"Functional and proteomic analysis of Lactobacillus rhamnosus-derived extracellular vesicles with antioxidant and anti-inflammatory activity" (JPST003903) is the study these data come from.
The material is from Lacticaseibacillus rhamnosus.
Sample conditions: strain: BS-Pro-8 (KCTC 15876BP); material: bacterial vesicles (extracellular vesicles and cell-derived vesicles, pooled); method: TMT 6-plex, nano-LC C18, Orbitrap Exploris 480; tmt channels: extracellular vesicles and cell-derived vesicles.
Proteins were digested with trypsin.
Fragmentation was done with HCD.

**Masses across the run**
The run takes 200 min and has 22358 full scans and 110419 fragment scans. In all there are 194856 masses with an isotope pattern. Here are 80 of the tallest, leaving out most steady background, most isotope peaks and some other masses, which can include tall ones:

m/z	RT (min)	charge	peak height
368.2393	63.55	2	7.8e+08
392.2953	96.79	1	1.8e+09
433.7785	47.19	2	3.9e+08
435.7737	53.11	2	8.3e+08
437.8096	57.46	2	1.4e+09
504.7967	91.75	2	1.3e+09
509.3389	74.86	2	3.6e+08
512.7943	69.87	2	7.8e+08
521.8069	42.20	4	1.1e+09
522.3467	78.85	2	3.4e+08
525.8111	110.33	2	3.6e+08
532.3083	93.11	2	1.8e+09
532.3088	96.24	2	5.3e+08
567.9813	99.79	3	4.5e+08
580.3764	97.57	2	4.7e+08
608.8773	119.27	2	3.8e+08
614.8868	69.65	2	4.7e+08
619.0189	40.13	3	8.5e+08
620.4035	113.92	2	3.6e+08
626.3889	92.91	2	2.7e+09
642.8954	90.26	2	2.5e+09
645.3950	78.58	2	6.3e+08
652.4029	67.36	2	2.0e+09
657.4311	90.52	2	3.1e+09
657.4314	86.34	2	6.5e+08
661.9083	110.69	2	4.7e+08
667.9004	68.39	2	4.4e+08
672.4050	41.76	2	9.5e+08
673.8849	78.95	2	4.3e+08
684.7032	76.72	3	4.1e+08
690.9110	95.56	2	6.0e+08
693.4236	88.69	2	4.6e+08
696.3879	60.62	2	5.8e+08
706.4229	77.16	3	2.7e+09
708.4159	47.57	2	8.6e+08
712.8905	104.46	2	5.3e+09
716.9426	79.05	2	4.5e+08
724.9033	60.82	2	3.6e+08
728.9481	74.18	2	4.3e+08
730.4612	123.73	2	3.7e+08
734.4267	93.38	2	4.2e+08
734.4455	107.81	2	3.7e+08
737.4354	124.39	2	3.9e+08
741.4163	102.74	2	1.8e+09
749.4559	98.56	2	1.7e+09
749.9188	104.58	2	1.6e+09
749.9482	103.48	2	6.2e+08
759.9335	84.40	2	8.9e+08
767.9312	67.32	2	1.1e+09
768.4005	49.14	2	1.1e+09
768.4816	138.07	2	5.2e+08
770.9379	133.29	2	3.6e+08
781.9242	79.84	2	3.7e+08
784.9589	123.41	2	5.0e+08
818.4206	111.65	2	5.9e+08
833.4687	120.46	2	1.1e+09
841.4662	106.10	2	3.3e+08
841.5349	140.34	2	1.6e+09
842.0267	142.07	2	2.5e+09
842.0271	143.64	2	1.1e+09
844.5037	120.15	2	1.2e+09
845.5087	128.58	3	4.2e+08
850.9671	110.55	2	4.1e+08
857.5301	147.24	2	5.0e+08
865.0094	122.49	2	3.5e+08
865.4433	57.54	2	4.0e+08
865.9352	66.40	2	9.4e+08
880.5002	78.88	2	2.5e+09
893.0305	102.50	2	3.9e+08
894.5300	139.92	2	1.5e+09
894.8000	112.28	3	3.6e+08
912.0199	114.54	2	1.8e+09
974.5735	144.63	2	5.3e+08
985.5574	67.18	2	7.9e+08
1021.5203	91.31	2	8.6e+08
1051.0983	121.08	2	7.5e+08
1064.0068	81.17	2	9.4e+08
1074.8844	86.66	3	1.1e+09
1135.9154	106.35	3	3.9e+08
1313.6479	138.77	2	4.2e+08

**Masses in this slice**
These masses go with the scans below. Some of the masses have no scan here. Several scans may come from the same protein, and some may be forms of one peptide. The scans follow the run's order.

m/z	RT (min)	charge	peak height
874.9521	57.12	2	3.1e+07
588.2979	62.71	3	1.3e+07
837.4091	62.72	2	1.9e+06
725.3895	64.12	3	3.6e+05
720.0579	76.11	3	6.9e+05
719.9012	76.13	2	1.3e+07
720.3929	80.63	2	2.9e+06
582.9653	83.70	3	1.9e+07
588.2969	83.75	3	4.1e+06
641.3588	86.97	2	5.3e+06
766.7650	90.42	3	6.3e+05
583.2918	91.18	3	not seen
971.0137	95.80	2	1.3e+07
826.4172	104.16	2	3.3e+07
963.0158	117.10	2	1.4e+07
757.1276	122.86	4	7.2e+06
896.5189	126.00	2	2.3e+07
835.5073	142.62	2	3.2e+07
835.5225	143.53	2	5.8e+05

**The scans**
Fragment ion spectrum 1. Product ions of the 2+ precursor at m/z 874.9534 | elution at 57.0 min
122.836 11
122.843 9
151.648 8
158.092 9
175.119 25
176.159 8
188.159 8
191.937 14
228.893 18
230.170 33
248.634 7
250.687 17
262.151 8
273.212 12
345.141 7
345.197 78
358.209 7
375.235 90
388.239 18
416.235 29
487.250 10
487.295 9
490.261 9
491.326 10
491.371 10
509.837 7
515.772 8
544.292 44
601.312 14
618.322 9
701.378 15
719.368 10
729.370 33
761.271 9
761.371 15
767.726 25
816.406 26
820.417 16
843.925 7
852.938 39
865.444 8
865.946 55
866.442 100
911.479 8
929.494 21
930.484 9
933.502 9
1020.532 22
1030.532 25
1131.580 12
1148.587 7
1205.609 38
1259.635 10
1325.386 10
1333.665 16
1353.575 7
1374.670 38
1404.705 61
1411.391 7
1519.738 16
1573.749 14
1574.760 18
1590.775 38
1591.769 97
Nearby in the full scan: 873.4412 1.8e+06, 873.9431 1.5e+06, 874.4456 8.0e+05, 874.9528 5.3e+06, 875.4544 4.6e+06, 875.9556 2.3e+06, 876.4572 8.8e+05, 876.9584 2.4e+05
Proposed peptide: [TMT6plex]-DAQGQSLTTQDLSR, probability 99%
Labelled peaks:
122.836 11 ?
122.843 9 ?
151.648 8 ?
158.092 9 y1-NH3+
175.119 25 y1+
176.159 8 ?
188.159 8 ?
191.937 14 ?
228.893 18 ?
230.170 33 whole tag
248.634 7 ?
250.687 17 ?
262.151 8 y2+
273.212 12 ?
345.141 7 internal TQD
345.197 78 b1+
358.209 7 y3-NH3+
375.235 90 y3+
388.239 18 a2+
416.235 29 b2+
487.250 10 ?
487.295 9 ?
490.261 9 y4+
491.326 10 ?
491.371 10 ?
509.837 7 ?
515.772 8 ?
544.292 44 b3+
601.312 14 b4+
618.322 9 y5+
701.378 15 a5+
719.368 10 y6+
729.370 33 b5+
761.271 9 ?
761.371 15 ?
767.726 25 ?
816.406 26 b6+
820.417 16 y7+
843.925 7 ?
852.938 39 ?
865.444 8 ?
865.946 55 precursor-H2O++
866.442 100 precursor-NH3++
911.479 8 b7-H2O+
929.494 21 b7+
930.484 9 ?
933.502 9 y8+
1020.532 22 y9+
1030.532 25 b8+
1131.580 12 b9+
1148.587 7 y10+
1205.609 38 y11+
1259.635 10 b10+
1325.386 10 ?
1333.665 16 y12+
1353.575 7 ?
1374.670 38 b11+
1404.705 61 y13+
1411.391 7 ?
1519.738 16 ?
1573.749 14 ?
1574.760 18 ?
1590.775 38 ?
1591.769 97 ?

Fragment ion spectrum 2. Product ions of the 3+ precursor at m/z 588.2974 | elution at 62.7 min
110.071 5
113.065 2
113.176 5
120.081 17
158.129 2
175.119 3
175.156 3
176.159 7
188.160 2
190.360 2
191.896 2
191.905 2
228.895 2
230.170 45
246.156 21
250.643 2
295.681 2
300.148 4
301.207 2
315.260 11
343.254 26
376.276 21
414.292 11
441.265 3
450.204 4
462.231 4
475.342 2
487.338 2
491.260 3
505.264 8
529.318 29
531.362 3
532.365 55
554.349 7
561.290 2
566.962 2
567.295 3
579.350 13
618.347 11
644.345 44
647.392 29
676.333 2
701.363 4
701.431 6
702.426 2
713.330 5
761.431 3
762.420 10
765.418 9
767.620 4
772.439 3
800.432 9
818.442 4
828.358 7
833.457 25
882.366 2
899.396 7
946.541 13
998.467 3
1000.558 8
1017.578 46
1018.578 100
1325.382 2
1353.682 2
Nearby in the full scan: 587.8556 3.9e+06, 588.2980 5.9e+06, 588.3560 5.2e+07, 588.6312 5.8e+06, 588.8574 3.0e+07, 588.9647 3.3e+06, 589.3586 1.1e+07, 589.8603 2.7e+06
Proposed peptide: [TMT6plex]-AM[Oxidation]GLFVADNHTDAR, probability 99%
Labelled peaks:
110.071 5 imm. H
113.065 2 ?
113.176 5 ?
120.081 17 imm. F
158.129 2 ?
175.119 3 y1+
175.156 3 ?
176.159 7 ?
188.160 2 ?
190.360 2 ?
191.896 2 ?
191.905 2 ?
228.895 2 ?
230.170 45 whole tag
246.156 21 y2+
250.643 2 ?
295.681 2 ?
300.148 4 y5++
301.207 2 b1+
315.260 11 ?
343.254 26 ?
376.276 21 ?
414.292 11 ?
441.265 3 b3-CH4SO+
450.204 4 y8++
462.231 4 y4+
475.342 2 ?
487.338 2 ?
491.260 3 ?
505.264 8 b3+
529.318 29 ?
531.362 3 ?
532.365 55 ?
554.349 7 b4-CH4SO+
561.290 2 ?
566.962 2 precursor-CH4SO+++
567.295 3 precursor-CH4SO+++ M+1
579.350 13 ?
618.347 11 b4+
644.345 44 ?
647.392 29 ?
676.333 2 ?
701.363 4 ?
701.431 6 ?
702.426 2 ?
713.330 5 y6+
761.431 3 ?
762.420 10 ?
765.418 9 b5+
767.620 4 ?
772.439 3 ?
800.432 9 ?
818.442 4 ?
828.358 7 y7+
833.457 25 ?
882.366 2 y8-NH3+
899.396 7 y8+
946.541 13 ?
998.467 3 y9+
1000.558 8 ?
1017.578 46 ?
1018.578 100 ?
1325.382 2 ?
1353.682 2 ?

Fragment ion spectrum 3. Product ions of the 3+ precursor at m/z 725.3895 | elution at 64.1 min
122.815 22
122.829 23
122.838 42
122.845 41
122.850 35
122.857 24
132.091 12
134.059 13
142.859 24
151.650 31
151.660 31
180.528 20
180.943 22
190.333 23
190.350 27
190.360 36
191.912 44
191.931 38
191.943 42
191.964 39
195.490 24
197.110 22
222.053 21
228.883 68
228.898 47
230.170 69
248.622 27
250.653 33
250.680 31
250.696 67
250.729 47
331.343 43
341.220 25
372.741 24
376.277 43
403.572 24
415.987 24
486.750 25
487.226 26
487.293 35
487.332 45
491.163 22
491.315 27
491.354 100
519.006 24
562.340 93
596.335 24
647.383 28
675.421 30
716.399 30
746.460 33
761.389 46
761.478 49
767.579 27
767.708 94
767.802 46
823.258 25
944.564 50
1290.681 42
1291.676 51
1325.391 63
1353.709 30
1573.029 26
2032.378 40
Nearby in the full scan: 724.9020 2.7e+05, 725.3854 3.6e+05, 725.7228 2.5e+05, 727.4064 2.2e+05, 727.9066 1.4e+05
Proposed peptide: [TMT6plex]-HGTAIM[Oxidation]TN[Deamidated]GTPTAIGEK[TMT6plex], probability 70%
Labelled peaks:
122.815 22 ?
122.829 23 ?
122.838 42 ?
122.845 41 ?
122.850 35 ?
122.857 24 ?
132.091 12 ?
134.059 13 ?
142.859 24 ?
151.650 31 ?
151.660 31 ?
180.528 20 ?
180.943 22 ?
190.333 23 ?
190.350 27 ?
190.360 36 ?
191.912 44 ?
191.931 38 ?
191.943 42 ?
191.964 39 ?
195.490 24 ?
197.110 22 ?
222.053 21 ?
228.883 68 ?
228.898 47 ?
230.170 69 whole tag
248.622 27 ?
250.653 33 ?
250.680 31 ?
250.696 67 ?
250.729 47 ?
331.343 43 ?
341.220 25 ?
372.741 24 ?
376.277 43 y1+
403.572 24 ?
415.987 24 ?
486.750 25 ?
487.226 26 ?
487.293 35 ?
487.332 45 ?
491.163 22 ?
491.315 27 ?
491.354 100 ?
519.006 24 ?
562.340 93 y3+
596.335 24 b4+
647.383 28 ?
675.421 30 y4+
716.399 30 ?
746.460 33 y5+
761.389 46 ?
761.478 49 ?
767.579 27 ?
767.708 94 ?
767.802 46 ?
823.258 25 ?
944.564 50 y7+
1290.681 42 ?
1291.676 51 ?
1325.391 63 ?
1353.709 30 ?
1573.029 26 ?
2032.378 40 ?

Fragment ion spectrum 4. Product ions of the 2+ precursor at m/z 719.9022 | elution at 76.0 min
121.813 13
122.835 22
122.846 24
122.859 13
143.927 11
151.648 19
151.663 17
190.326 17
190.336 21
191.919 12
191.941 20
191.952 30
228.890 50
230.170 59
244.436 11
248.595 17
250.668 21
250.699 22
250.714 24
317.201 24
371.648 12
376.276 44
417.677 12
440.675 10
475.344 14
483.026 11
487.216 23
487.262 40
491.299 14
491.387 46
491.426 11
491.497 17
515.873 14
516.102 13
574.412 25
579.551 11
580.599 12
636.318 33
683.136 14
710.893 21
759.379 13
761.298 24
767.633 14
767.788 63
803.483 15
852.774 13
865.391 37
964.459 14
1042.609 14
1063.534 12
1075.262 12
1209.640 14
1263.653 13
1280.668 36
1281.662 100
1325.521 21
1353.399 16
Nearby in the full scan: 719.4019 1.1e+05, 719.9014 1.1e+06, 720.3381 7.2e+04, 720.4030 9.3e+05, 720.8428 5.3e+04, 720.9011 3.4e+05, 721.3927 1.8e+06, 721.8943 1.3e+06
Proposed peptide: [TMT6plex]-SFGDNDVVK[TMT6plex], probability 99%
Labelled peaks:
121.813 13 ?
122.835 22 ?
122.846 24 ?
122.859 13 ?
143.927 11 ?
151.648 19 ?
151.663 17 ?
190.326 17 ?
190.336 21 ?
191.919 12 ?
191.941 20 ?
191.952 30 ?
228.890 50 ?
230.170 59 whole tag
244.436 11 ?
248.595 17 ?
250.668 21 ?
250.699 22 ?
250.714 24 ?
317.201 24 b1+
371.648 12 ?
376.276 44 y1+
417.677 12 ?
440.675 10 ?
475.344 14 y2+
483.026 11 ?
487.216 23 ?
487.262 40 ?
491.299 14 ?
491.387 46 ?
491.426 11 ?
491.497 17 ?
515.873 14 ?
516.102 13 ?
574.412 25 y3+
579.551 11 ?
580.599 12 ?
636.318 33 b4+
683.136 14 ?
710.893 21 precursor-H2O++
759.379 13 ?
761.298 24 ?
767.633 14 ?
767.788 63 ?
803.483 15 y5+
852.774 13 ?
865.391 37 b6+
964.459 14 b7+
1042.609 14 ?
1063.534 12 b8+
1075.262 12 ?
1209.640 14 ?
1263.653 13 ?
1280.668 36 ?
1281.662 100 ?
1325.521 21 ?
1353.399 16 ?

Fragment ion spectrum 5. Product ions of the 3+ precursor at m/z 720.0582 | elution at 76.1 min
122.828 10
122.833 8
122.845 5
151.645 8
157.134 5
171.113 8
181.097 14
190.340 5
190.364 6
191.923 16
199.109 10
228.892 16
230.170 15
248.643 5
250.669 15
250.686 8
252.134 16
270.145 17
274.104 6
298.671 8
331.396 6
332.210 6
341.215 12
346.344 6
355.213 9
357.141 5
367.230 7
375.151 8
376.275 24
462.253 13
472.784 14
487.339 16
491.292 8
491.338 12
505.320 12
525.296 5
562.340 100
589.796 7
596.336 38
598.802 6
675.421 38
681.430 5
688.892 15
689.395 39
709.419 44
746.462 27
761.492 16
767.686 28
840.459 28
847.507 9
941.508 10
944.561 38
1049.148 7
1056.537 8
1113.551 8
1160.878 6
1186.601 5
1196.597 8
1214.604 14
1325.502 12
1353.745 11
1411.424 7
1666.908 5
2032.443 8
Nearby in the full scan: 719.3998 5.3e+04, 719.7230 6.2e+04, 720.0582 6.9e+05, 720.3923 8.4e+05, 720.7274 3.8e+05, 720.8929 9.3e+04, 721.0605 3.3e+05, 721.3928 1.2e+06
Proposed peptide: [TMT6plex]-HGTAIMTN[Deamidated]GTPTAIGEK[TMT6plex], probability 99%
Labelled peaks:
122.828 10 ?
122.833 8 ?
122.845 5 ?
151.645 8 ?
157.134 5 ?
171.113 8 internal IG
181.097 14 internal TP-H2O
190.340 5 ?
190.364 6 ?
191.923 16 ?
199.109 10 internal TP
228.892 16 ?
230.170 15 whole tag
248.643 5 ?
250.669 15 ?
250.686 8 ?
252.134 16 internal PTA-H2O
270.145 17 internal PTA
274.104 6 internal TN[Deamidated]G
298.671 8 b4++
331.396 6 ?
332.210 6 ?
341.215 12 ?
346.344 6 ?
355.213 9 b5++
357.141 5 ?
367.230 7 b1+
375.151 8 internal TN[Deamidated]GT
376.275 24 y1+
462.253 13 b7-H2O++
472.784 14 y7++
487.339 16 ?
491.292 8 ?
491.338 12 ?
505.320 12 y2+
525.296 5 b3+
562.340 100 y3+
589.796 7 ?
596.336 38 b4+
598.802 6 b10-H2O++
675.421 38 y4+
681.430 5 ?
688.892 15 ?
689.395 39 ?
709.419 44 b5+
746.462 27 y5+
761.492 16 ?
767.686 28 ?
840.459 28 b6+
847.507 9 y6+
941.508 10 b7+
944.561 38 y7+
1049.148 7 ?
1056.537 8 b8+
1113.551 8 b9+
1160.878 6 ?
1186.601 5 a10+
1196.597 8 b10-H2O+
1214.604 14 b10+
1325.502 12 ?
1353.745 11 ?
1411.424 7 ?
1666.908 5 ?
2032.443 8 ?

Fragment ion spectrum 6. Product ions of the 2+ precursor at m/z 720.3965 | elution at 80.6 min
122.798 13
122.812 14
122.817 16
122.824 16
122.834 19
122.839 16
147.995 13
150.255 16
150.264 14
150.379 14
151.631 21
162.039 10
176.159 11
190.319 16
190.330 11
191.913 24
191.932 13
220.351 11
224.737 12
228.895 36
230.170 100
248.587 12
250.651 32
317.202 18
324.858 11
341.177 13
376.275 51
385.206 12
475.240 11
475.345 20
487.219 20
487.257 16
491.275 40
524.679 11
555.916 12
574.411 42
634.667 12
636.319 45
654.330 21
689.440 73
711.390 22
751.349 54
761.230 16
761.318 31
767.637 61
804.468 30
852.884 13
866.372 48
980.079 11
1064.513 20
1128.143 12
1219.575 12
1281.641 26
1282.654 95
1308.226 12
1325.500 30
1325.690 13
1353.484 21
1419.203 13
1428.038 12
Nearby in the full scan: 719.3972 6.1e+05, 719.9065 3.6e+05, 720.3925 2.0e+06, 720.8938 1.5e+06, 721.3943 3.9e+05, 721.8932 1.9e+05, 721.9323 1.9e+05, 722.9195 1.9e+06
Compared with scan 4, the neutral mass is about 0.99 Da heavier. Recurring here: that scan's b1+, b4+, y1+, y2+ and y3+. Moved by the same mass: that scan's b6+ to 866.372, b8+ to 1064.513, y5+ to 804.468.
Proposed peptide: [TMT6plex]-SFGDN[Deamidated]DVVK[TMT6plex], probability 99%
Labelled peaks:
122.798 13 ?
122.812 14 ?
122.817 16 ?
122.824 16 ?
122.834 19 ?
122.839 16 ?
147.995 13 ?
150.255 16 ?
150.264 14 ?
150.379 14 ?
151.631 21 ?
162.039 10 ?
176.159 11 ?
190.319 16 ?
190.330 11 ?
191.913 24 ?
191.932 13 ?
220.351 11 ?
224.737 12 ?
228.895 36 ?
230.170 100 whole tag
248.587 12 ?
250.651 32 ?
317.202 18 b1+
324.858 11 ?
341.177 13 ?
376.275 51 y1+
385.206 12 ?
475.240 11 ?
475.345 20 y2+
487.219 20 ?
487.257 16 ?
491.275 40 ?
524.679 11 ?
555.916 12 ?
574.411 42 y3+
634.667 12 ?
636.319 45 b4+
654.330 21 ?
689.440 73 y4+
711.390 22 precursor-H2O++
751.349 54 b5+
761.230 16 ?
761.318 31 ?
767.637 61 ?
804.468 30 y5+
852.884 13 ?
866.372 48 b6+
980.079 11 ?
1064.513 20 b8+
1128.143 12 ?
1219.575 12 ?
1281.641 26 ?
1282.654 95 ?
1308.226 12 ?
1325.500 30 ?
1325.690 13 ?
1353.484 21 ?
1419.203 13 ?
1428.038 12 ?

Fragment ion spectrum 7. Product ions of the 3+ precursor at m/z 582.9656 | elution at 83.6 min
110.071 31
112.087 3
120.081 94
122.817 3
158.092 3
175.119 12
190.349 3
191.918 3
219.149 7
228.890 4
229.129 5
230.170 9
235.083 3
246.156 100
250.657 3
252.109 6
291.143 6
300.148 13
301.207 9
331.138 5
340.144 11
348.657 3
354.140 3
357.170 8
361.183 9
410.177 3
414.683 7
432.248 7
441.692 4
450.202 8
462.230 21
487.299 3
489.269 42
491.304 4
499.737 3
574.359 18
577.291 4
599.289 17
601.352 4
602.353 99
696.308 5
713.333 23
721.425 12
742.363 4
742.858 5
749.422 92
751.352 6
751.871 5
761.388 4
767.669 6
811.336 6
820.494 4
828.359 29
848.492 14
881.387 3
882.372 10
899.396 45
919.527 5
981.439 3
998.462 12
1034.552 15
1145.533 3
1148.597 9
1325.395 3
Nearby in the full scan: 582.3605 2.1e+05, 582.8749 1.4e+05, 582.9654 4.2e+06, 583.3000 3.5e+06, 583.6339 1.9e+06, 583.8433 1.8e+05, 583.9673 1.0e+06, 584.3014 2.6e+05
Compared with scan 2, the neutral mass is about 16.00 Da lighter. Shared peaks include scan 2's y2+, y4+, y5++, y6+, y7+, y8+, y8++ and y9+. Shifted by that mass: that scan's b3+ to 489.269, b4+ to 602.353, b5+ to 749.422.
Proposed peptide: [TMT6plex]-AMGLFVADNHTDAR, probability 99%
Labelled peaks:
110.071 31 imm. H
112.087 3 imm. R-NH3
120.081 94 imm. F
122.817 3 ?
158.092 3 y1-NH3+
175.119 12 y1+
190.349 3 ?
191.918 3 ?
219.149 7 ?
228.890 4 ?
229.129 5 y2-NH3+
230.170 9 whole tag
235.083 3 ?
246.156 100 y2+
250.657 3 ?
252.109 6 internal NH
291.143 6 y5-H2O++
300.148 13 y5++
301.207 9 b1+
331.138 5 ?
340.144 11 ?
348.657 3 y6-NH3++
354.140 3 internal HTD
357.170 8 y6++
361.183 9 y3+
410.177 3 ?
414.683 7 y7++
432.248 7 b2+
441.692 4 y8-NH3++
450.202 8 y8++
462.230 21 y4+
487.299 3 ?
489.269 42 b3+
491.304 4 ?
499.737 3 y9++
574.359 18 a4+
577.291 4 precursor-NH3+++
599.289 17 y5+
601.352 4 ?
602.353 99 b4+
696.308 5 y6-NH3+
713.333 23 y6+
721.425 12 a5+
742.363 4 b12-H2O++
742.858 5 b12-NH3++
749.422 92 b5+
751.352 6 ?
751.871 5 ?
761.388 4 ?
767.669 6 ?
811.336 6 y7-NH3+
820.494 4 a6+
828.359 29 y7+
848.492 14 b6+
881.387 3 y8-H2O+
882.372 10 y8-NH3+
899.396 45 y8+
919.527 5 b7+
981.439 3 y9-NH3+
998.462 12 y9+
1034.552 15 b8+
1145.533 3 y10+
1148.597 9 b9+
1325.395 3 ?

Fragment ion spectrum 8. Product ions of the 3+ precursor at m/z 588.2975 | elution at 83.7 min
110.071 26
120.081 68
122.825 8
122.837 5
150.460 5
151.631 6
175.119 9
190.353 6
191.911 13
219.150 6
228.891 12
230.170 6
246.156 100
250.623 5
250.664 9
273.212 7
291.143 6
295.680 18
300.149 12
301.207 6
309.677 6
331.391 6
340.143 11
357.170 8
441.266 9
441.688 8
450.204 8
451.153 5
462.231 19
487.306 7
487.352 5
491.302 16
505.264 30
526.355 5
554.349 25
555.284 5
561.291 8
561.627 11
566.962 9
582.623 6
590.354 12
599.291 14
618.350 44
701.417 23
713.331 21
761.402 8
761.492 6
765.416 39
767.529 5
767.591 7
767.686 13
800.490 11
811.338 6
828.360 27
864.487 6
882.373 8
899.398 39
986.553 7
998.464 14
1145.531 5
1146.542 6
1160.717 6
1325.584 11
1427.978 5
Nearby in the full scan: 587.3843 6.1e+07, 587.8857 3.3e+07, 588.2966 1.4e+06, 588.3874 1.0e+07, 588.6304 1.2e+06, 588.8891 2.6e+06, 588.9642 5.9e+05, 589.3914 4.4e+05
Same precursor as scan 2, but 21 min later. Recurring here: scan 2's y2+, y4+, y5++, y6+, y7+, y8+, y8++ and y9+.
Proposed peptide: [TMT6plex]-AM[Oxidation]GLFVADNHTDAR, probability 99%
Labelled peaks:
110.071 26 imm. H
120.081 68 imm. F
122.825 8 ?
122.837 5 ?
150.460 5 ?
151.631 6 ?
175.119 9 y1+
190.353 6 ?
191.911 13 ?
219.150 6 ?
228.891 12 ?
230.170 6 whole tag
246.156 100 y2+
250.623 5 ?
250.664 9 ?
273.212 7 a1+
291.143 6 y5-H2O++
295.680 18 ?
300.149 12 y5++
301.207 6 b1+
309.677 6 ?
331.391 6 ?
340.143 11 ?
357.170 8 y6++
441.266 9 b3-CH4SO+
441.688 8 y8-NH3++
450.204 8 y8++
451.153 5 ?
462.231 19 y4+
487.306 7 ?
487.352 5 ?
491.302 16 ?
505.264 30 b3+
526.355 5 ?
554.349 25 b4-CH4SO+
555.284 5 ?
561.291 8 ?
561.627 11 ?
566.962 9 precursor-CH4SO+++
582.623 6 precursor-NH3+++
590.354 12 a4+
599.291 14 y5+
618.350 44 b4+
701.417 23 b5-CH4SO+
713.331 21 y6+
761.402 8 ?
761.492 6 ?
765.416 39 b5+
767.529 5 ?
767.591 7 ?
767.686 13 ?
800.490 11 b6-CH4SO+
811.338 6 y7-NH3+
828.360 27 y7+
864.487 6 b6+
882.373 8 y8-NH3+
899.398 39 y8+
986.553 7 b8-CH4SO+
998.464 14 y9+
1145.531 5 y10+
1146.542 6 y10+ M+1
1160.717 6 ?
1325.584 11 ?
1427.978 5 ?

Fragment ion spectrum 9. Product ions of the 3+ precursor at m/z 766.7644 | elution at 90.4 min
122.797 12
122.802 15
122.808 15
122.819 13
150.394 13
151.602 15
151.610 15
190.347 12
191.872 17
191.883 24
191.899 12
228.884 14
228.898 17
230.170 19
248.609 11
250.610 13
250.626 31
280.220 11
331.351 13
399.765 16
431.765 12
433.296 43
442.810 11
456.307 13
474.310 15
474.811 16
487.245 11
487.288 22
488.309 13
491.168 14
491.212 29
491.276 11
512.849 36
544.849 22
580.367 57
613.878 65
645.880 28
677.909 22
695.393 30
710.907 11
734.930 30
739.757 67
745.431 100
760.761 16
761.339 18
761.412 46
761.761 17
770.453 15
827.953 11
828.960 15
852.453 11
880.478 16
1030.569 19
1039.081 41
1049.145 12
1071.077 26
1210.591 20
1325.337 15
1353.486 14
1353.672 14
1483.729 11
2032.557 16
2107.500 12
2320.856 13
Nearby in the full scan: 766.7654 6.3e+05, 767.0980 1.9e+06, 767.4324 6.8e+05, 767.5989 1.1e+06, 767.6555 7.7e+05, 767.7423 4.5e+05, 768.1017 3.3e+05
Proposed peptide: [TMT6plex]-K[TMT6plex]M[Oxidation]QLLSDQNADFGK[TMT6plex], probability 99%
Labelled peaks:
122.797 12 ?
122.802 15 ?
122.808 15 ?
122.819 13 ?
150.394 13 ?
151.602 15 ?
151.610 15 ?
190.347 12 ?
191.872 17 ?
191.883 24 ?
191.899 12 ?
228.884 14 ?
228.898 17 ?
230.170 19 whole tag
248.609 11 ?
250.610 13 ?
250.626 31 ?
280.220 11 ?
331.351 13 ?
399.765 16 ?
431.765 12 b3++
433.296 43 y2+
442.810 11 ?
456.307 13 ?
474.310 15 ?
474.811 16 ?
487.245 11 ?
487.288 22 ?
488.309 13 b4++
491.168 14 ?
491.212 29 ?
491.276 11 ?
512.849 36 ?
544.849 22 b5++
580.367 57 y3+
613.878 65 ?
645.880 28 b7++
677.909 22 ?
695.393 30 y4+
710.907 11 ?
734.930 30 ?
739.757 67 ?
745.431 100 precursor-CH4SO+++
760.761 16 precursor-H2O+++
761.339 18 ?
761.412 46 ?
761.761 17 ?
770.453 15 ?
827.953 11 ?
828.960 15 ?
852.453 11 ?
880.478 16 y6+
1030.569 19 ?
1039.081 41 ?
1049.145 12 ?
1071.077 26 ?
1210.591 20 y9+
1325.337 15 ?
1353.486 14 ?
1353.672 14 ?
1483.729 11 ?
2032.557 16 ?
2107.500 12 ?
2320.856 13 ?

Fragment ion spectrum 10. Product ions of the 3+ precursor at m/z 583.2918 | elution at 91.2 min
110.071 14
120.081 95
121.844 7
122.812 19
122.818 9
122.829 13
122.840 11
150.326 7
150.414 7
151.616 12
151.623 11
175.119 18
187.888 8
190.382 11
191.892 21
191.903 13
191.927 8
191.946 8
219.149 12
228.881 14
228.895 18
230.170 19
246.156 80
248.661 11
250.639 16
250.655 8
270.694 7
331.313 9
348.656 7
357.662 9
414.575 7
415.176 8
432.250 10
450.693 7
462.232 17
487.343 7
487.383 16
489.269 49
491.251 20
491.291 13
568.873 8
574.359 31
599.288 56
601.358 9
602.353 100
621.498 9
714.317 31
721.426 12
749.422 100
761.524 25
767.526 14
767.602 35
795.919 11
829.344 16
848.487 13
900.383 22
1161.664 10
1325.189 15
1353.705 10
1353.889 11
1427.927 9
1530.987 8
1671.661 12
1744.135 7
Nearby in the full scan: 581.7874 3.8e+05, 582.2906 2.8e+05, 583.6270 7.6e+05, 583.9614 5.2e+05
Compared with scan 7, the neutral mass is about 0.98 Da heavier. Recurring here: that scan's b3+, b4+, b5+, b6+, y1+, y2+, y4+ and y5+. Moved by the same mass, divided by the ion's charge: scan 7's y6+ to 714.317, y6++ to 357.662, y7+ to 829.344, y7++ to 415.176, y8+ to 900.383.
Proposed peptide: [TMT6plex]-AMGLFVADN[Deamidated]HTDAR, probability 99%
Labelled peaks:
110.071 14 imm. H
120.081 95 imm. F
121.844 7 ?
122.812 19 ?
122.818 9 ?
122.829 13 ?
122.840 11 ?
150.326 7 ?
150.414 7 ?
151.616 12 ?
151.623 11 ?
175.119 18 y1+
187.888 8 ?
190.382 11 ?
191.892 21 ?
191.903 13 ?
191.927 8 ?
191.946 8 ?
219.149 12 ?
228.881 14 ?
228.895 18 ?
230.170 19 whole tag
246.156 80 y2+
248.661 11 ?
250.639 16 ?
250.655 8 ?
270.694 7 ?
331.313 9 ?
348.656 7 y6-H2O++
357.662 9 y6++
414.575 7 ?
415.176 8 y7++
432.250 10 b2+
450.693 7 y8++
462.232 17 y4+
487.343 7 ?
487.383 16 ?
489.269 49 b3+
491.251 20 ?
491.291 13 ?
568.873 8 ?
574.359 31 a4+
599.288 56 y5+
601.358 9 ?
602.353 100 b4+
621.498 9 ?
714.317 31 y6+
721.426 12 a5+
749.422 100 b5+
761.524 25 ?
767.526 14 ?
767.602 35 ?
795.919 11 ?
829.344 16 y7+
848.487 13 b6+
900.383 22 y8+
1161.664 10 ?
1325.189 15 ?
1353.705 10 ?
1353.889 11 ?
1427.927 9 ?
1530.987 8 ?
1671.661 12 ?
1744.135 7 ?

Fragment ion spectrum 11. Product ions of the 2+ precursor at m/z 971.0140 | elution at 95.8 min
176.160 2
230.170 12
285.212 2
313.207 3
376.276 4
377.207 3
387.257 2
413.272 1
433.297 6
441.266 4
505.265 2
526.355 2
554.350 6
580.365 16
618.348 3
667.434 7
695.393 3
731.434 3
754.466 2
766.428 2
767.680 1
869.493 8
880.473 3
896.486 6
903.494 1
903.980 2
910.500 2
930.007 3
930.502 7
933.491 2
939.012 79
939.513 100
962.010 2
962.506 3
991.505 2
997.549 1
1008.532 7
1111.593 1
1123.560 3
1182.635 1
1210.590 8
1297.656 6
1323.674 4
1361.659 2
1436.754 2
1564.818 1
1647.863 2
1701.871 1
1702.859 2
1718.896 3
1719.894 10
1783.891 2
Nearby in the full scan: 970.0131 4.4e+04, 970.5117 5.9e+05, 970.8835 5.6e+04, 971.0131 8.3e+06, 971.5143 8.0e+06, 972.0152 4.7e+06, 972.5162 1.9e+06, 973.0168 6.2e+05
Compared with scan 9, this peptide measures about 357.26 Da lighter. Shared peaks include that scan's y2+, y3+, y4+, y6+ and y9+.
Proposed peptide: [TMT6plex]-M[Oxidation]QLLSDQNADFGK[TMT6plex], probability 99%
Labelled peaks:
176.160 2 ?
230.170 12 whole tag
285.212 2 ?
313.207 3 ?
376.276 4 y1+
377.207 3 b1+
387.257 2 ?
413.272 1 ?
433.297 6 y2+
441.266 4 b2-CH4SO+
505.265 2 b2+
526.355 2 ?
554.350 6 b3-CH4SO+
580.365 16 y3+
618.348 3 b3+
667.434 7 b4-CH4SO+
695.393 3 y4+
731.434 3 b4+
754.466 2 b5-CH4SO+
766.428 2 y5+
767.680 1 ?
869.493 8 b6-CH4SO+
880.473 3 y6+
896.486 6 ?
903.494 1 ?
903.980 2 ?
910.500 2 ?
930.007 3 ?
930.502 7 ?
933.491 2 b6+
939.012 79 precursor-CH4SO++
939.513 100 precursor-CH4SO++ M+1
962.010 2 precursor-H2O++
962.506 3 precursor-NH3++
991.505 2 y7-NH3+
997.549 1 b7-CH4SO+
1008.532 7 y7+
1111.593 1 b8-CH4SO+
1123.560 3 y8+
1182.635 1 b9-CH4SO+
1210.590 8 y9+
1297.656 6 b10-CH4SO+
1323.674 4 y10+
1361.659 2 b10+
1436.754 2 y11+
1564.818 1 y12+
1647.863 2 ?
1701.871 1 ?
1702.859 2 ?
1718.896 3 ?
1719.894 10 ?
1783.891 2 ?

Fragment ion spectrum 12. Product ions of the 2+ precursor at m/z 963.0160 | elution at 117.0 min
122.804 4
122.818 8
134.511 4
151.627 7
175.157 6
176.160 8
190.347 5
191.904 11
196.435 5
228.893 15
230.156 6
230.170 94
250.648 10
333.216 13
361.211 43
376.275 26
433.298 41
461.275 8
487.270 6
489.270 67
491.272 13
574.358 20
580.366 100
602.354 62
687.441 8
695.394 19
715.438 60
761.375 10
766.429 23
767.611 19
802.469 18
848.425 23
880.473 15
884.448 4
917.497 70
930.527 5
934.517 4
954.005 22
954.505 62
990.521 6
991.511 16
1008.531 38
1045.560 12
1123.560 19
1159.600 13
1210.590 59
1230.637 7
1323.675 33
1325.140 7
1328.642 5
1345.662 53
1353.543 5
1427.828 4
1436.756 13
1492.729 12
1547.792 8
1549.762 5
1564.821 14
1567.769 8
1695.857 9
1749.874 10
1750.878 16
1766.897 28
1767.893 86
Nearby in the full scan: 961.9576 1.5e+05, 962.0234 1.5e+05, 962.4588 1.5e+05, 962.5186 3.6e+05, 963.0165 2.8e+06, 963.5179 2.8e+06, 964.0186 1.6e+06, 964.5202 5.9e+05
Compared with scan 11, this peptide measures about 16.00 Da lighter. The peaks in common include that scan's y5+, y6+, y7+, y8+, y9+, y10+, y11+ and y12+. Shifted by that mass: that scan's b1+ to 361.211, b2+ to 489.270, b3+ to 602.354, b4+ to 715.438, b6+ to 917.497.
Proposed peptide: [TMT6plex]-MQLLSDQNADFGK[TMT6plex], probability 99%
Labelled peaks:
122.804 4 ?
122.818 8 ?
134.511 4 ?
151.627 7 ?
175.157 6 ?
176.160 8 ?
190.347 5 ?
191.904 11 ?
196.435 5 ?
228.893 15 ?
230.156 6 ?
230.170 94 whole tag
250.648 10 ?
333.216 13 a1+
361.211 43 b1+
376.275 26 y1+
433.298 41 y2+
461.275 8 a2+
487.270 6 ?
489.270 67 b2+
491.272 13 ?
574.358 20 a3+
580.366 100 y3+
602.354 62 b3+
687.441 8 a4+
695.394 19 y4+
715.438 60 b4+
761.375 10 ?
766.429 23 y5+
767.611 19 ?
802.469 18 b5+
848.425 23 ?
880.473 15 y6+
884.448 4 ?
917.497 70 b6+
930.527 5 ?
934.517 4 ?
954.005 22 precursor-H2O++
954.505 62 precursor-NH3++
990.521 6 y7-H2O+
991.511 16 y7-NH3+
1008.531 38 y7+
1045.560 12 b7+
1123.560 19 y8+
1159.600 13 b8+
1210.590 59 y9+
1230.637 7 b9+
1323.675 33 y10+
1325.140 7 ?
1328.642 5 b10-NH3+
1345.662 53 b10+
1353.543 5 ?
1427.828 4 ?
1436.756 13 y11+
1492.729 12 b11+
1547.792 8 y12-NH3+
1549.762 5 b12+
1564.821 14 y12+
1567.769 8 ?
1695.857 9 ?
1749.874 10 ?
1750.878 16 ?
1766.897 28 ?
1767.893 86 ?

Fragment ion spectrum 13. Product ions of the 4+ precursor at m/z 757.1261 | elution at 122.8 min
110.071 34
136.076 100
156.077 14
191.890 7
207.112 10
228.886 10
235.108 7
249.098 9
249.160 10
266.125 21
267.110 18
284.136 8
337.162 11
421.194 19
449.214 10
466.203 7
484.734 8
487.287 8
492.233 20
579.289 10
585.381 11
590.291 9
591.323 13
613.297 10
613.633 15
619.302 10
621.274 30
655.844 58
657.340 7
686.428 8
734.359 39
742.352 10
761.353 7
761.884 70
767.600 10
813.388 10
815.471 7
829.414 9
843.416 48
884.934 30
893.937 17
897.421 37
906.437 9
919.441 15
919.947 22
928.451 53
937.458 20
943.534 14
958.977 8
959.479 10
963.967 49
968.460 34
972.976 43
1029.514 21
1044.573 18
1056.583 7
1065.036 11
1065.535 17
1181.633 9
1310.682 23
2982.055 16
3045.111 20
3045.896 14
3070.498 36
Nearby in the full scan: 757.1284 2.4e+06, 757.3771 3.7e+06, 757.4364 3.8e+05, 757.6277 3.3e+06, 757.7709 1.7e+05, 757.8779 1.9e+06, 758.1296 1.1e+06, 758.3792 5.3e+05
Proposed peptide: [TMT6plex]-ELITEQTHEPDYTSALAYLEAHQH, probability 99%
Labelled peaks:
110.071 34 imm. H
136.076 100 imm. Y
156.077 14 y1+
191.890 7 ?
207.112 10 internal AY-CO
228.886 10 ?
235.108 7 internal AY
249.098 9 ?
249.160 10 ?
266.125 21 y2-H2O+
267.110 18 y2-NH3+
284.136 8 y2+
337.162 11 internal AHQ
421.194 19 y3+
449.214 10 y7++
466.203 7 internal EAHQ
484.734 8 y8++
487.287 8 ?
492.233 20 y4+
579.289 10 ?
585.381 11 b3+
590.291 9 ?
591.323 13 b8++
613.297 10 ?
613.633 15 ?
619.302 10 ?
621.274 30 y5+
655.844 58 b9++
657.340 7 ?
686.428 8 b4+
734.359 39 y6+
742.352 10 ?
761.353 7 ?
761.884 70 b11++
767.600 10 ?
813.388 10 ?
815.471 7 b5+
829.414 9 ?
843.416 48 b12++
884.934 30 b13-H2O++
893.937 17 b13++
897.421 37 y7+
906.437 9 ?
919.441 15 ?
919.947 22 ?
928.451 53 b14-H2O++
937.458 20 b14++
943.534 14 b6+
958.977 8 ?
959.479 10 ?
963.967 49 b15-H2O++
968.460 34 y8+
972.976 43 b15++
1029.514 21 b16++
1044.573 18 b7+
1056.583 7 ?
1065.036 11 b17++
1065.535 17 b17++ M+1
1181.633 9 b8+
1310.682 23 b9+
2982.055 16 ?
3045.111 20 ?
3045.896 14 ?
3070.498 36 ?

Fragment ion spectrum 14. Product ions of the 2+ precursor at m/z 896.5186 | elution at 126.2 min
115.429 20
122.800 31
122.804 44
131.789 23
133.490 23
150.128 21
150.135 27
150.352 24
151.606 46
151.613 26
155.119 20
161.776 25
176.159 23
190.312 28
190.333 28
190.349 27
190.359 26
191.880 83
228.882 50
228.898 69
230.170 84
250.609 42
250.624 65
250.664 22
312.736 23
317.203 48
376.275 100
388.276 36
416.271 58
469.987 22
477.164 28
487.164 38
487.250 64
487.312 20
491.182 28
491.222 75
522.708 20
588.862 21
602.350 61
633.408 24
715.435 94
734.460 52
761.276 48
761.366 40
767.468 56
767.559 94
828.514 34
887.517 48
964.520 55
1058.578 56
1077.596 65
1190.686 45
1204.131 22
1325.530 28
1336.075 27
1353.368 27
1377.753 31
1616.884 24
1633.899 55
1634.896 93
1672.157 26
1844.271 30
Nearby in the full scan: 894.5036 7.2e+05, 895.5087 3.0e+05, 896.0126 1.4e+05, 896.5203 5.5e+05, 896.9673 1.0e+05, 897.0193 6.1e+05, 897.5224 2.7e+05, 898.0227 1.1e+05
Proposed peptide: [TMT6plex]-SVWIIDDTGTVK[TMT6plex], probability 99%
Labelled peaks:
115.429 20 ?
122.800 31 ?
122.804 44 ?
131.789 23 ?
133.490 23 ?
150.128 21 ?
150.135 27 ?
150.352 24 ?
151.606 46 ?
151.613 26 ?
155.119 20 ?
161.776 25 ?
176.159 23 ?
190.312 28 ?
190.333 28 ?
190.349 27 ?
190.359 26 ?
191.880 83 ?
228.882 50 ?
228.898 69 ?
230.170 84 whole tag
250.609 42 ?
250.624 65 ?
250.664 22 ?
312.736 23 ?
317.203 48 b1+
376.275 100 y1+
388.276 36 a2+
416.271 58 b2+
469.987 22 ?
477.164 28 ?
487.164 38 ?
487.250 64 ?
487.312 20 ?
491.182 28 ?
491.222 75 ?
522.708 20 ?
588.862 21 ?
602.350 61 b3+
633.408 24 y4+
715.435 94 b4+
734.460 52 y5+
761.276 48 ?
761.366 40 ?
767.468 56 ?
767.559 94 ?
828.514 34 b5+
887.517 48 precursor-H2O++
964.520 55 y7+
1058.578 56 b7+
1077.596 65 y8+
1190.686 45 y9+
1204.131 22 ?
1325.530 28 ?
1336.075 27 ?
1353.368 27 ?
1377.753 31 ?
1616.884 24 ?
1633.899 55 ?
1634.896 93 ?
1672.157 26 ?
1844.271 30 ?

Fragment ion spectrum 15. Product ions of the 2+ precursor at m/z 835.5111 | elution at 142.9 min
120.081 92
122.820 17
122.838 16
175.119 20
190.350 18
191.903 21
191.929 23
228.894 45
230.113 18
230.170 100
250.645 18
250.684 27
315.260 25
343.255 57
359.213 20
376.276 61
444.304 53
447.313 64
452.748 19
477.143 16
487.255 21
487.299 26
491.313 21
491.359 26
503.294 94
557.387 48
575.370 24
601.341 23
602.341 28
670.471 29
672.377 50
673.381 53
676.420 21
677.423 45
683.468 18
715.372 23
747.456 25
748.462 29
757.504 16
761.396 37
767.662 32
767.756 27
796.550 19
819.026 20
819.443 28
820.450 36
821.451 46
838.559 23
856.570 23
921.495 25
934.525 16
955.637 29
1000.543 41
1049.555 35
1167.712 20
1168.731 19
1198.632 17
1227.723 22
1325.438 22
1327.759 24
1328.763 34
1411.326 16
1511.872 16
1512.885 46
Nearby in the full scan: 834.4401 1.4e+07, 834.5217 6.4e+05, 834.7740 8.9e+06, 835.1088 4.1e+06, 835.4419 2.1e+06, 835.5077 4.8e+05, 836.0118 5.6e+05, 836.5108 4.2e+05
Proposed peptide: [TMT6plex]-LTLISVVPDINTR, probability 99%
Labelled peaks:
120.081 92 ?
122.820 17 ?
122.838 16 ?
175.119 20 y1+
190.350 18 ?
191.903 21 ?
191.929 23 ?
228.894 45 ?
230.113 18 ?
230.170 100 whole tag
250.645 18 ?
250.684 27 ?
315.260 25 a1+
343.255 57 b1+
359.213 20 ?
376.276 61 ?
444.304 53 b2+
447.313 64 ?
452.748 19 ?
477.143 16 ?
487.255 21 ?
487.299 26 ?
491.313 21 ?
491.359 26 ?
503.294 94 y4+
557.387 48 b3+
575.370 24 ?
601.341 23 ?
602.341 28 ?
670.471 29 b4+
672.377 50 ?
673.381 53 ?
676.420 21 ?
677.423 45 ?
683.468 18 ?
715.372 23 y6+
747.456 25 ?
748.462 29 ?
757.504 16 b5+
761.396 37 ?
767.662 32 ?
767.756 27 ?
796.550 19 ?
819.026 20 ?
819.443 28 ?
820.450 36 ?
821.451 46 ?
838.559 23 b6-H2O+
856.570 23 b6+
921.495 25 ?
934.525 16 ?
955.637 29 b7+
1000.543 41 y9+
1049.555 35 ?
1167.712 20 b9+
1168.731 19 ?
1198.632 17 ?
1227.723 22 ?
1325.438 22 ?
1327.759 24 y12+
1328.763 34 y12+ M+1
1411.326 16 ?
1511.872 16 ?
1512.885 46 ?
Further peaks fit a co-eluting peptide: [TMT6plex]-ELEAFTQFGSDLDAATQAK[TMT6plex]/3 at m/z 834.11, with y1+ (376.276), y2+ (447.313), y3+ (575.370), b3+ (601.341), b4+ (672.377), y4+ (676.420), y5+ (747.456), b5+ (819.443)

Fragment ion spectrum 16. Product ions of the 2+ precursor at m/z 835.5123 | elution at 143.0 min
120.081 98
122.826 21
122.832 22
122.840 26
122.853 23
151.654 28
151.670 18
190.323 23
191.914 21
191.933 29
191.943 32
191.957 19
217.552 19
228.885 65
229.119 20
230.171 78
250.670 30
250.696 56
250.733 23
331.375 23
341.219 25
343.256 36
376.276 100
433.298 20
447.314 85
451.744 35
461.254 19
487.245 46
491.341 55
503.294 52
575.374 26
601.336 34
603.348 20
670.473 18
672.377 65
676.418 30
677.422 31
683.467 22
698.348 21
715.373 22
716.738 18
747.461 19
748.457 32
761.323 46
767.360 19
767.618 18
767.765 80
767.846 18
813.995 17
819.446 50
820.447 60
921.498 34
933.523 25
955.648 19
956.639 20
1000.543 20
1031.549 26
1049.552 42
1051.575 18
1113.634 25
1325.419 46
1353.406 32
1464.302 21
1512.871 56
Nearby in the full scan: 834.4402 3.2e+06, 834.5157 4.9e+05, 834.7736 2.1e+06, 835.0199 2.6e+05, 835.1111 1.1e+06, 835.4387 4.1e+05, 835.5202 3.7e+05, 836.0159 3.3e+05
The same precursor as scan 15 and at about the same time. The peaks in common include scan 15's b1+, b4+, b7+, y4+, y6+ and y9+.
Proposed peptide: [TMT6plex]-LTLISVVPDINTR, probability 90%
Labelled peaks:
120.081 98 ?
122.826 21 ?
122.832 22 ?
122.840 26 ?
122.853 23 ?
151.654 28 ?
151.670 18 ?
190.323 23 ?
191.914 21 ?
191.933 29 ?
191.943 32 ?
191.957 19 ?
217.552 19 ?
228.885 65 ?
229.119 20 ?
230.171 78 whole tag
250.670 30 ?
250.696 56 ?
250.733 23 ?
331.375 23 ?
341.219 25 ?
343.256 36 b1+
376.276 100 ?
433.298 20 ?
447.314 85 ?
451.744 35 ?
461.254 19 ?
487.245 46 ?
491.341 55 ?
503.294 52 y4+
575.374 26 ?
601.336 34 ?
603.348 20 ?
670.473 18 b4+
672.377 65 ?
676.418 30 ?
677.422 31 ?
683.467 22 ?
698.348 21 y6-NH3+
715.373 22 y6+
716.738 18 ?
747.461 19 ?
748.457 32 ?
761.323 46 ?
767.360 19 ?
767.618 18 ?
767.765 80 ?
767.846 18 ?
813.995 17 ?
819.446 50 ?
820.447 60 ?
921.498 34 ?
933.523 25 ?
955.648 19 b7+
956.639 20 ?
1000.543 20 y9+
1031.549 26 ?
1049.552 42 ?
1051.575 18 ?
1113.634 25 y10+
1325.419 46 ?
1353.406 32 ?
1464.302 21 ?
1512.871 56 ?
Further peaks fit a co-eluting peptide: [TMT6plex]-ELEAFTQFGSDLDAATQAK[TMT6plex]/3 at m/z 834.11, with y1+ (376.276), y2+ (447.314), y3+ (575.374), b4+ (672.377), y4+ (676.418), y5+ (747.461), b5+ (819.446), y7+ (933.523)

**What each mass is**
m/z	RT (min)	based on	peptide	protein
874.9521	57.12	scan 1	[TMT6plex]-DAQGQSLTTQDLSR	Peroxiredoxin (A0A508YQE1)
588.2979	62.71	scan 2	[TMT6plex]-AM[Oxidation]GLFVADNHTDAR	Peroxiredoxin (A0A508YQE1)
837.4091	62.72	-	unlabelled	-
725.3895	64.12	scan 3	[TMT6plex]-HGTAIM[Oxidation]TN[Deamidated]GTPTAIGEK[TMT6plex] (uncertain)	Peroxiredoxin (A0A508YQE1), if the peptide is right
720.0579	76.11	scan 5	[TMT6plex]-HGTAIMTN[Deamidated]GTPTAIGEK[TMT6plex]	Peroxiredoxin (A0A508YQE1)
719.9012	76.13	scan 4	[TMT6plex]-SFGDNDVVK[TMT6plex]	Amino acid ABC transporter ATP-binding protein (A0A0E3CML2)
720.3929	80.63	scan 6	[TMT6plex]-SFGDN[Deamidated]DVVK[TMT6plex]	Amino acid ABC transporter ATP-binding protein (A0A0E3CML2)
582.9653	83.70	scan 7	[TMT6plex]-AMGLFVADNHTDAR	Peroxiredoxin (A0A508YQE1)
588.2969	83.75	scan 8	[TMT6plex]-AM[Oxidation]GLFVADNHTDAR	Peroxiredoxin (A0A508YQE1)
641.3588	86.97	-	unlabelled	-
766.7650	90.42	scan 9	[TMT6plex]-K[TMT6plex]M[Oxidation]QLLSDQNADFGK[TMT6plex]	Peroxiredoxin (A0A508YQE1)
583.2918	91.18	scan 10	[TMT6plex]-AMGLFVADN[Deamidated]HTDAR	Peroxiredoxin (A0A508YQE1)
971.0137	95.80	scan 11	[TMT6plex]-M[Oxidation]QLLSDQNADFGK[TMT6plex]	Peroxiredoxin (A0A508YQE1)
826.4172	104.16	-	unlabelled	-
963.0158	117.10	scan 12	[TMT6plex]-MQLLSDQNADFGK[TMT6plex]	Peroxiredoxin (A0A508YQE1)
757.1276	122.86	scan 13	[TMT6plex]-ELITEQTHEPDYTSALAYLEAHQH	Peroxiredoxin (A0A508YQE1)
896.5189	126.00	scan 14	[TMT6plex]-SVWIIDDTGTVK[TMT6plex]	Peroxiredoxin (A0A508YQE1)
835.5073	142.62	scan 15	[TMT6plex]-LTLISVVPDINTR	Peroxiredoxin (A0A508YQE1)
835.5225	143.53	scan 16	[TMT6plex]-LTLISVVPDINTR	Peroxiredoxin (A0A508YQE1)

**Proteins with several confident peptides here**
- Scans 1, 2, 5, 7, 8, 9, 10, 11, 12, 13, 14, 15 and 16: 8 peptides of Peroxiredoxin (E6L36_11350, A0A508YQE1). These scans cover residues 6-22, 30-43, 45-57, 100-139 and 142-165 of its 165 residues. Scan 3 may belong here too.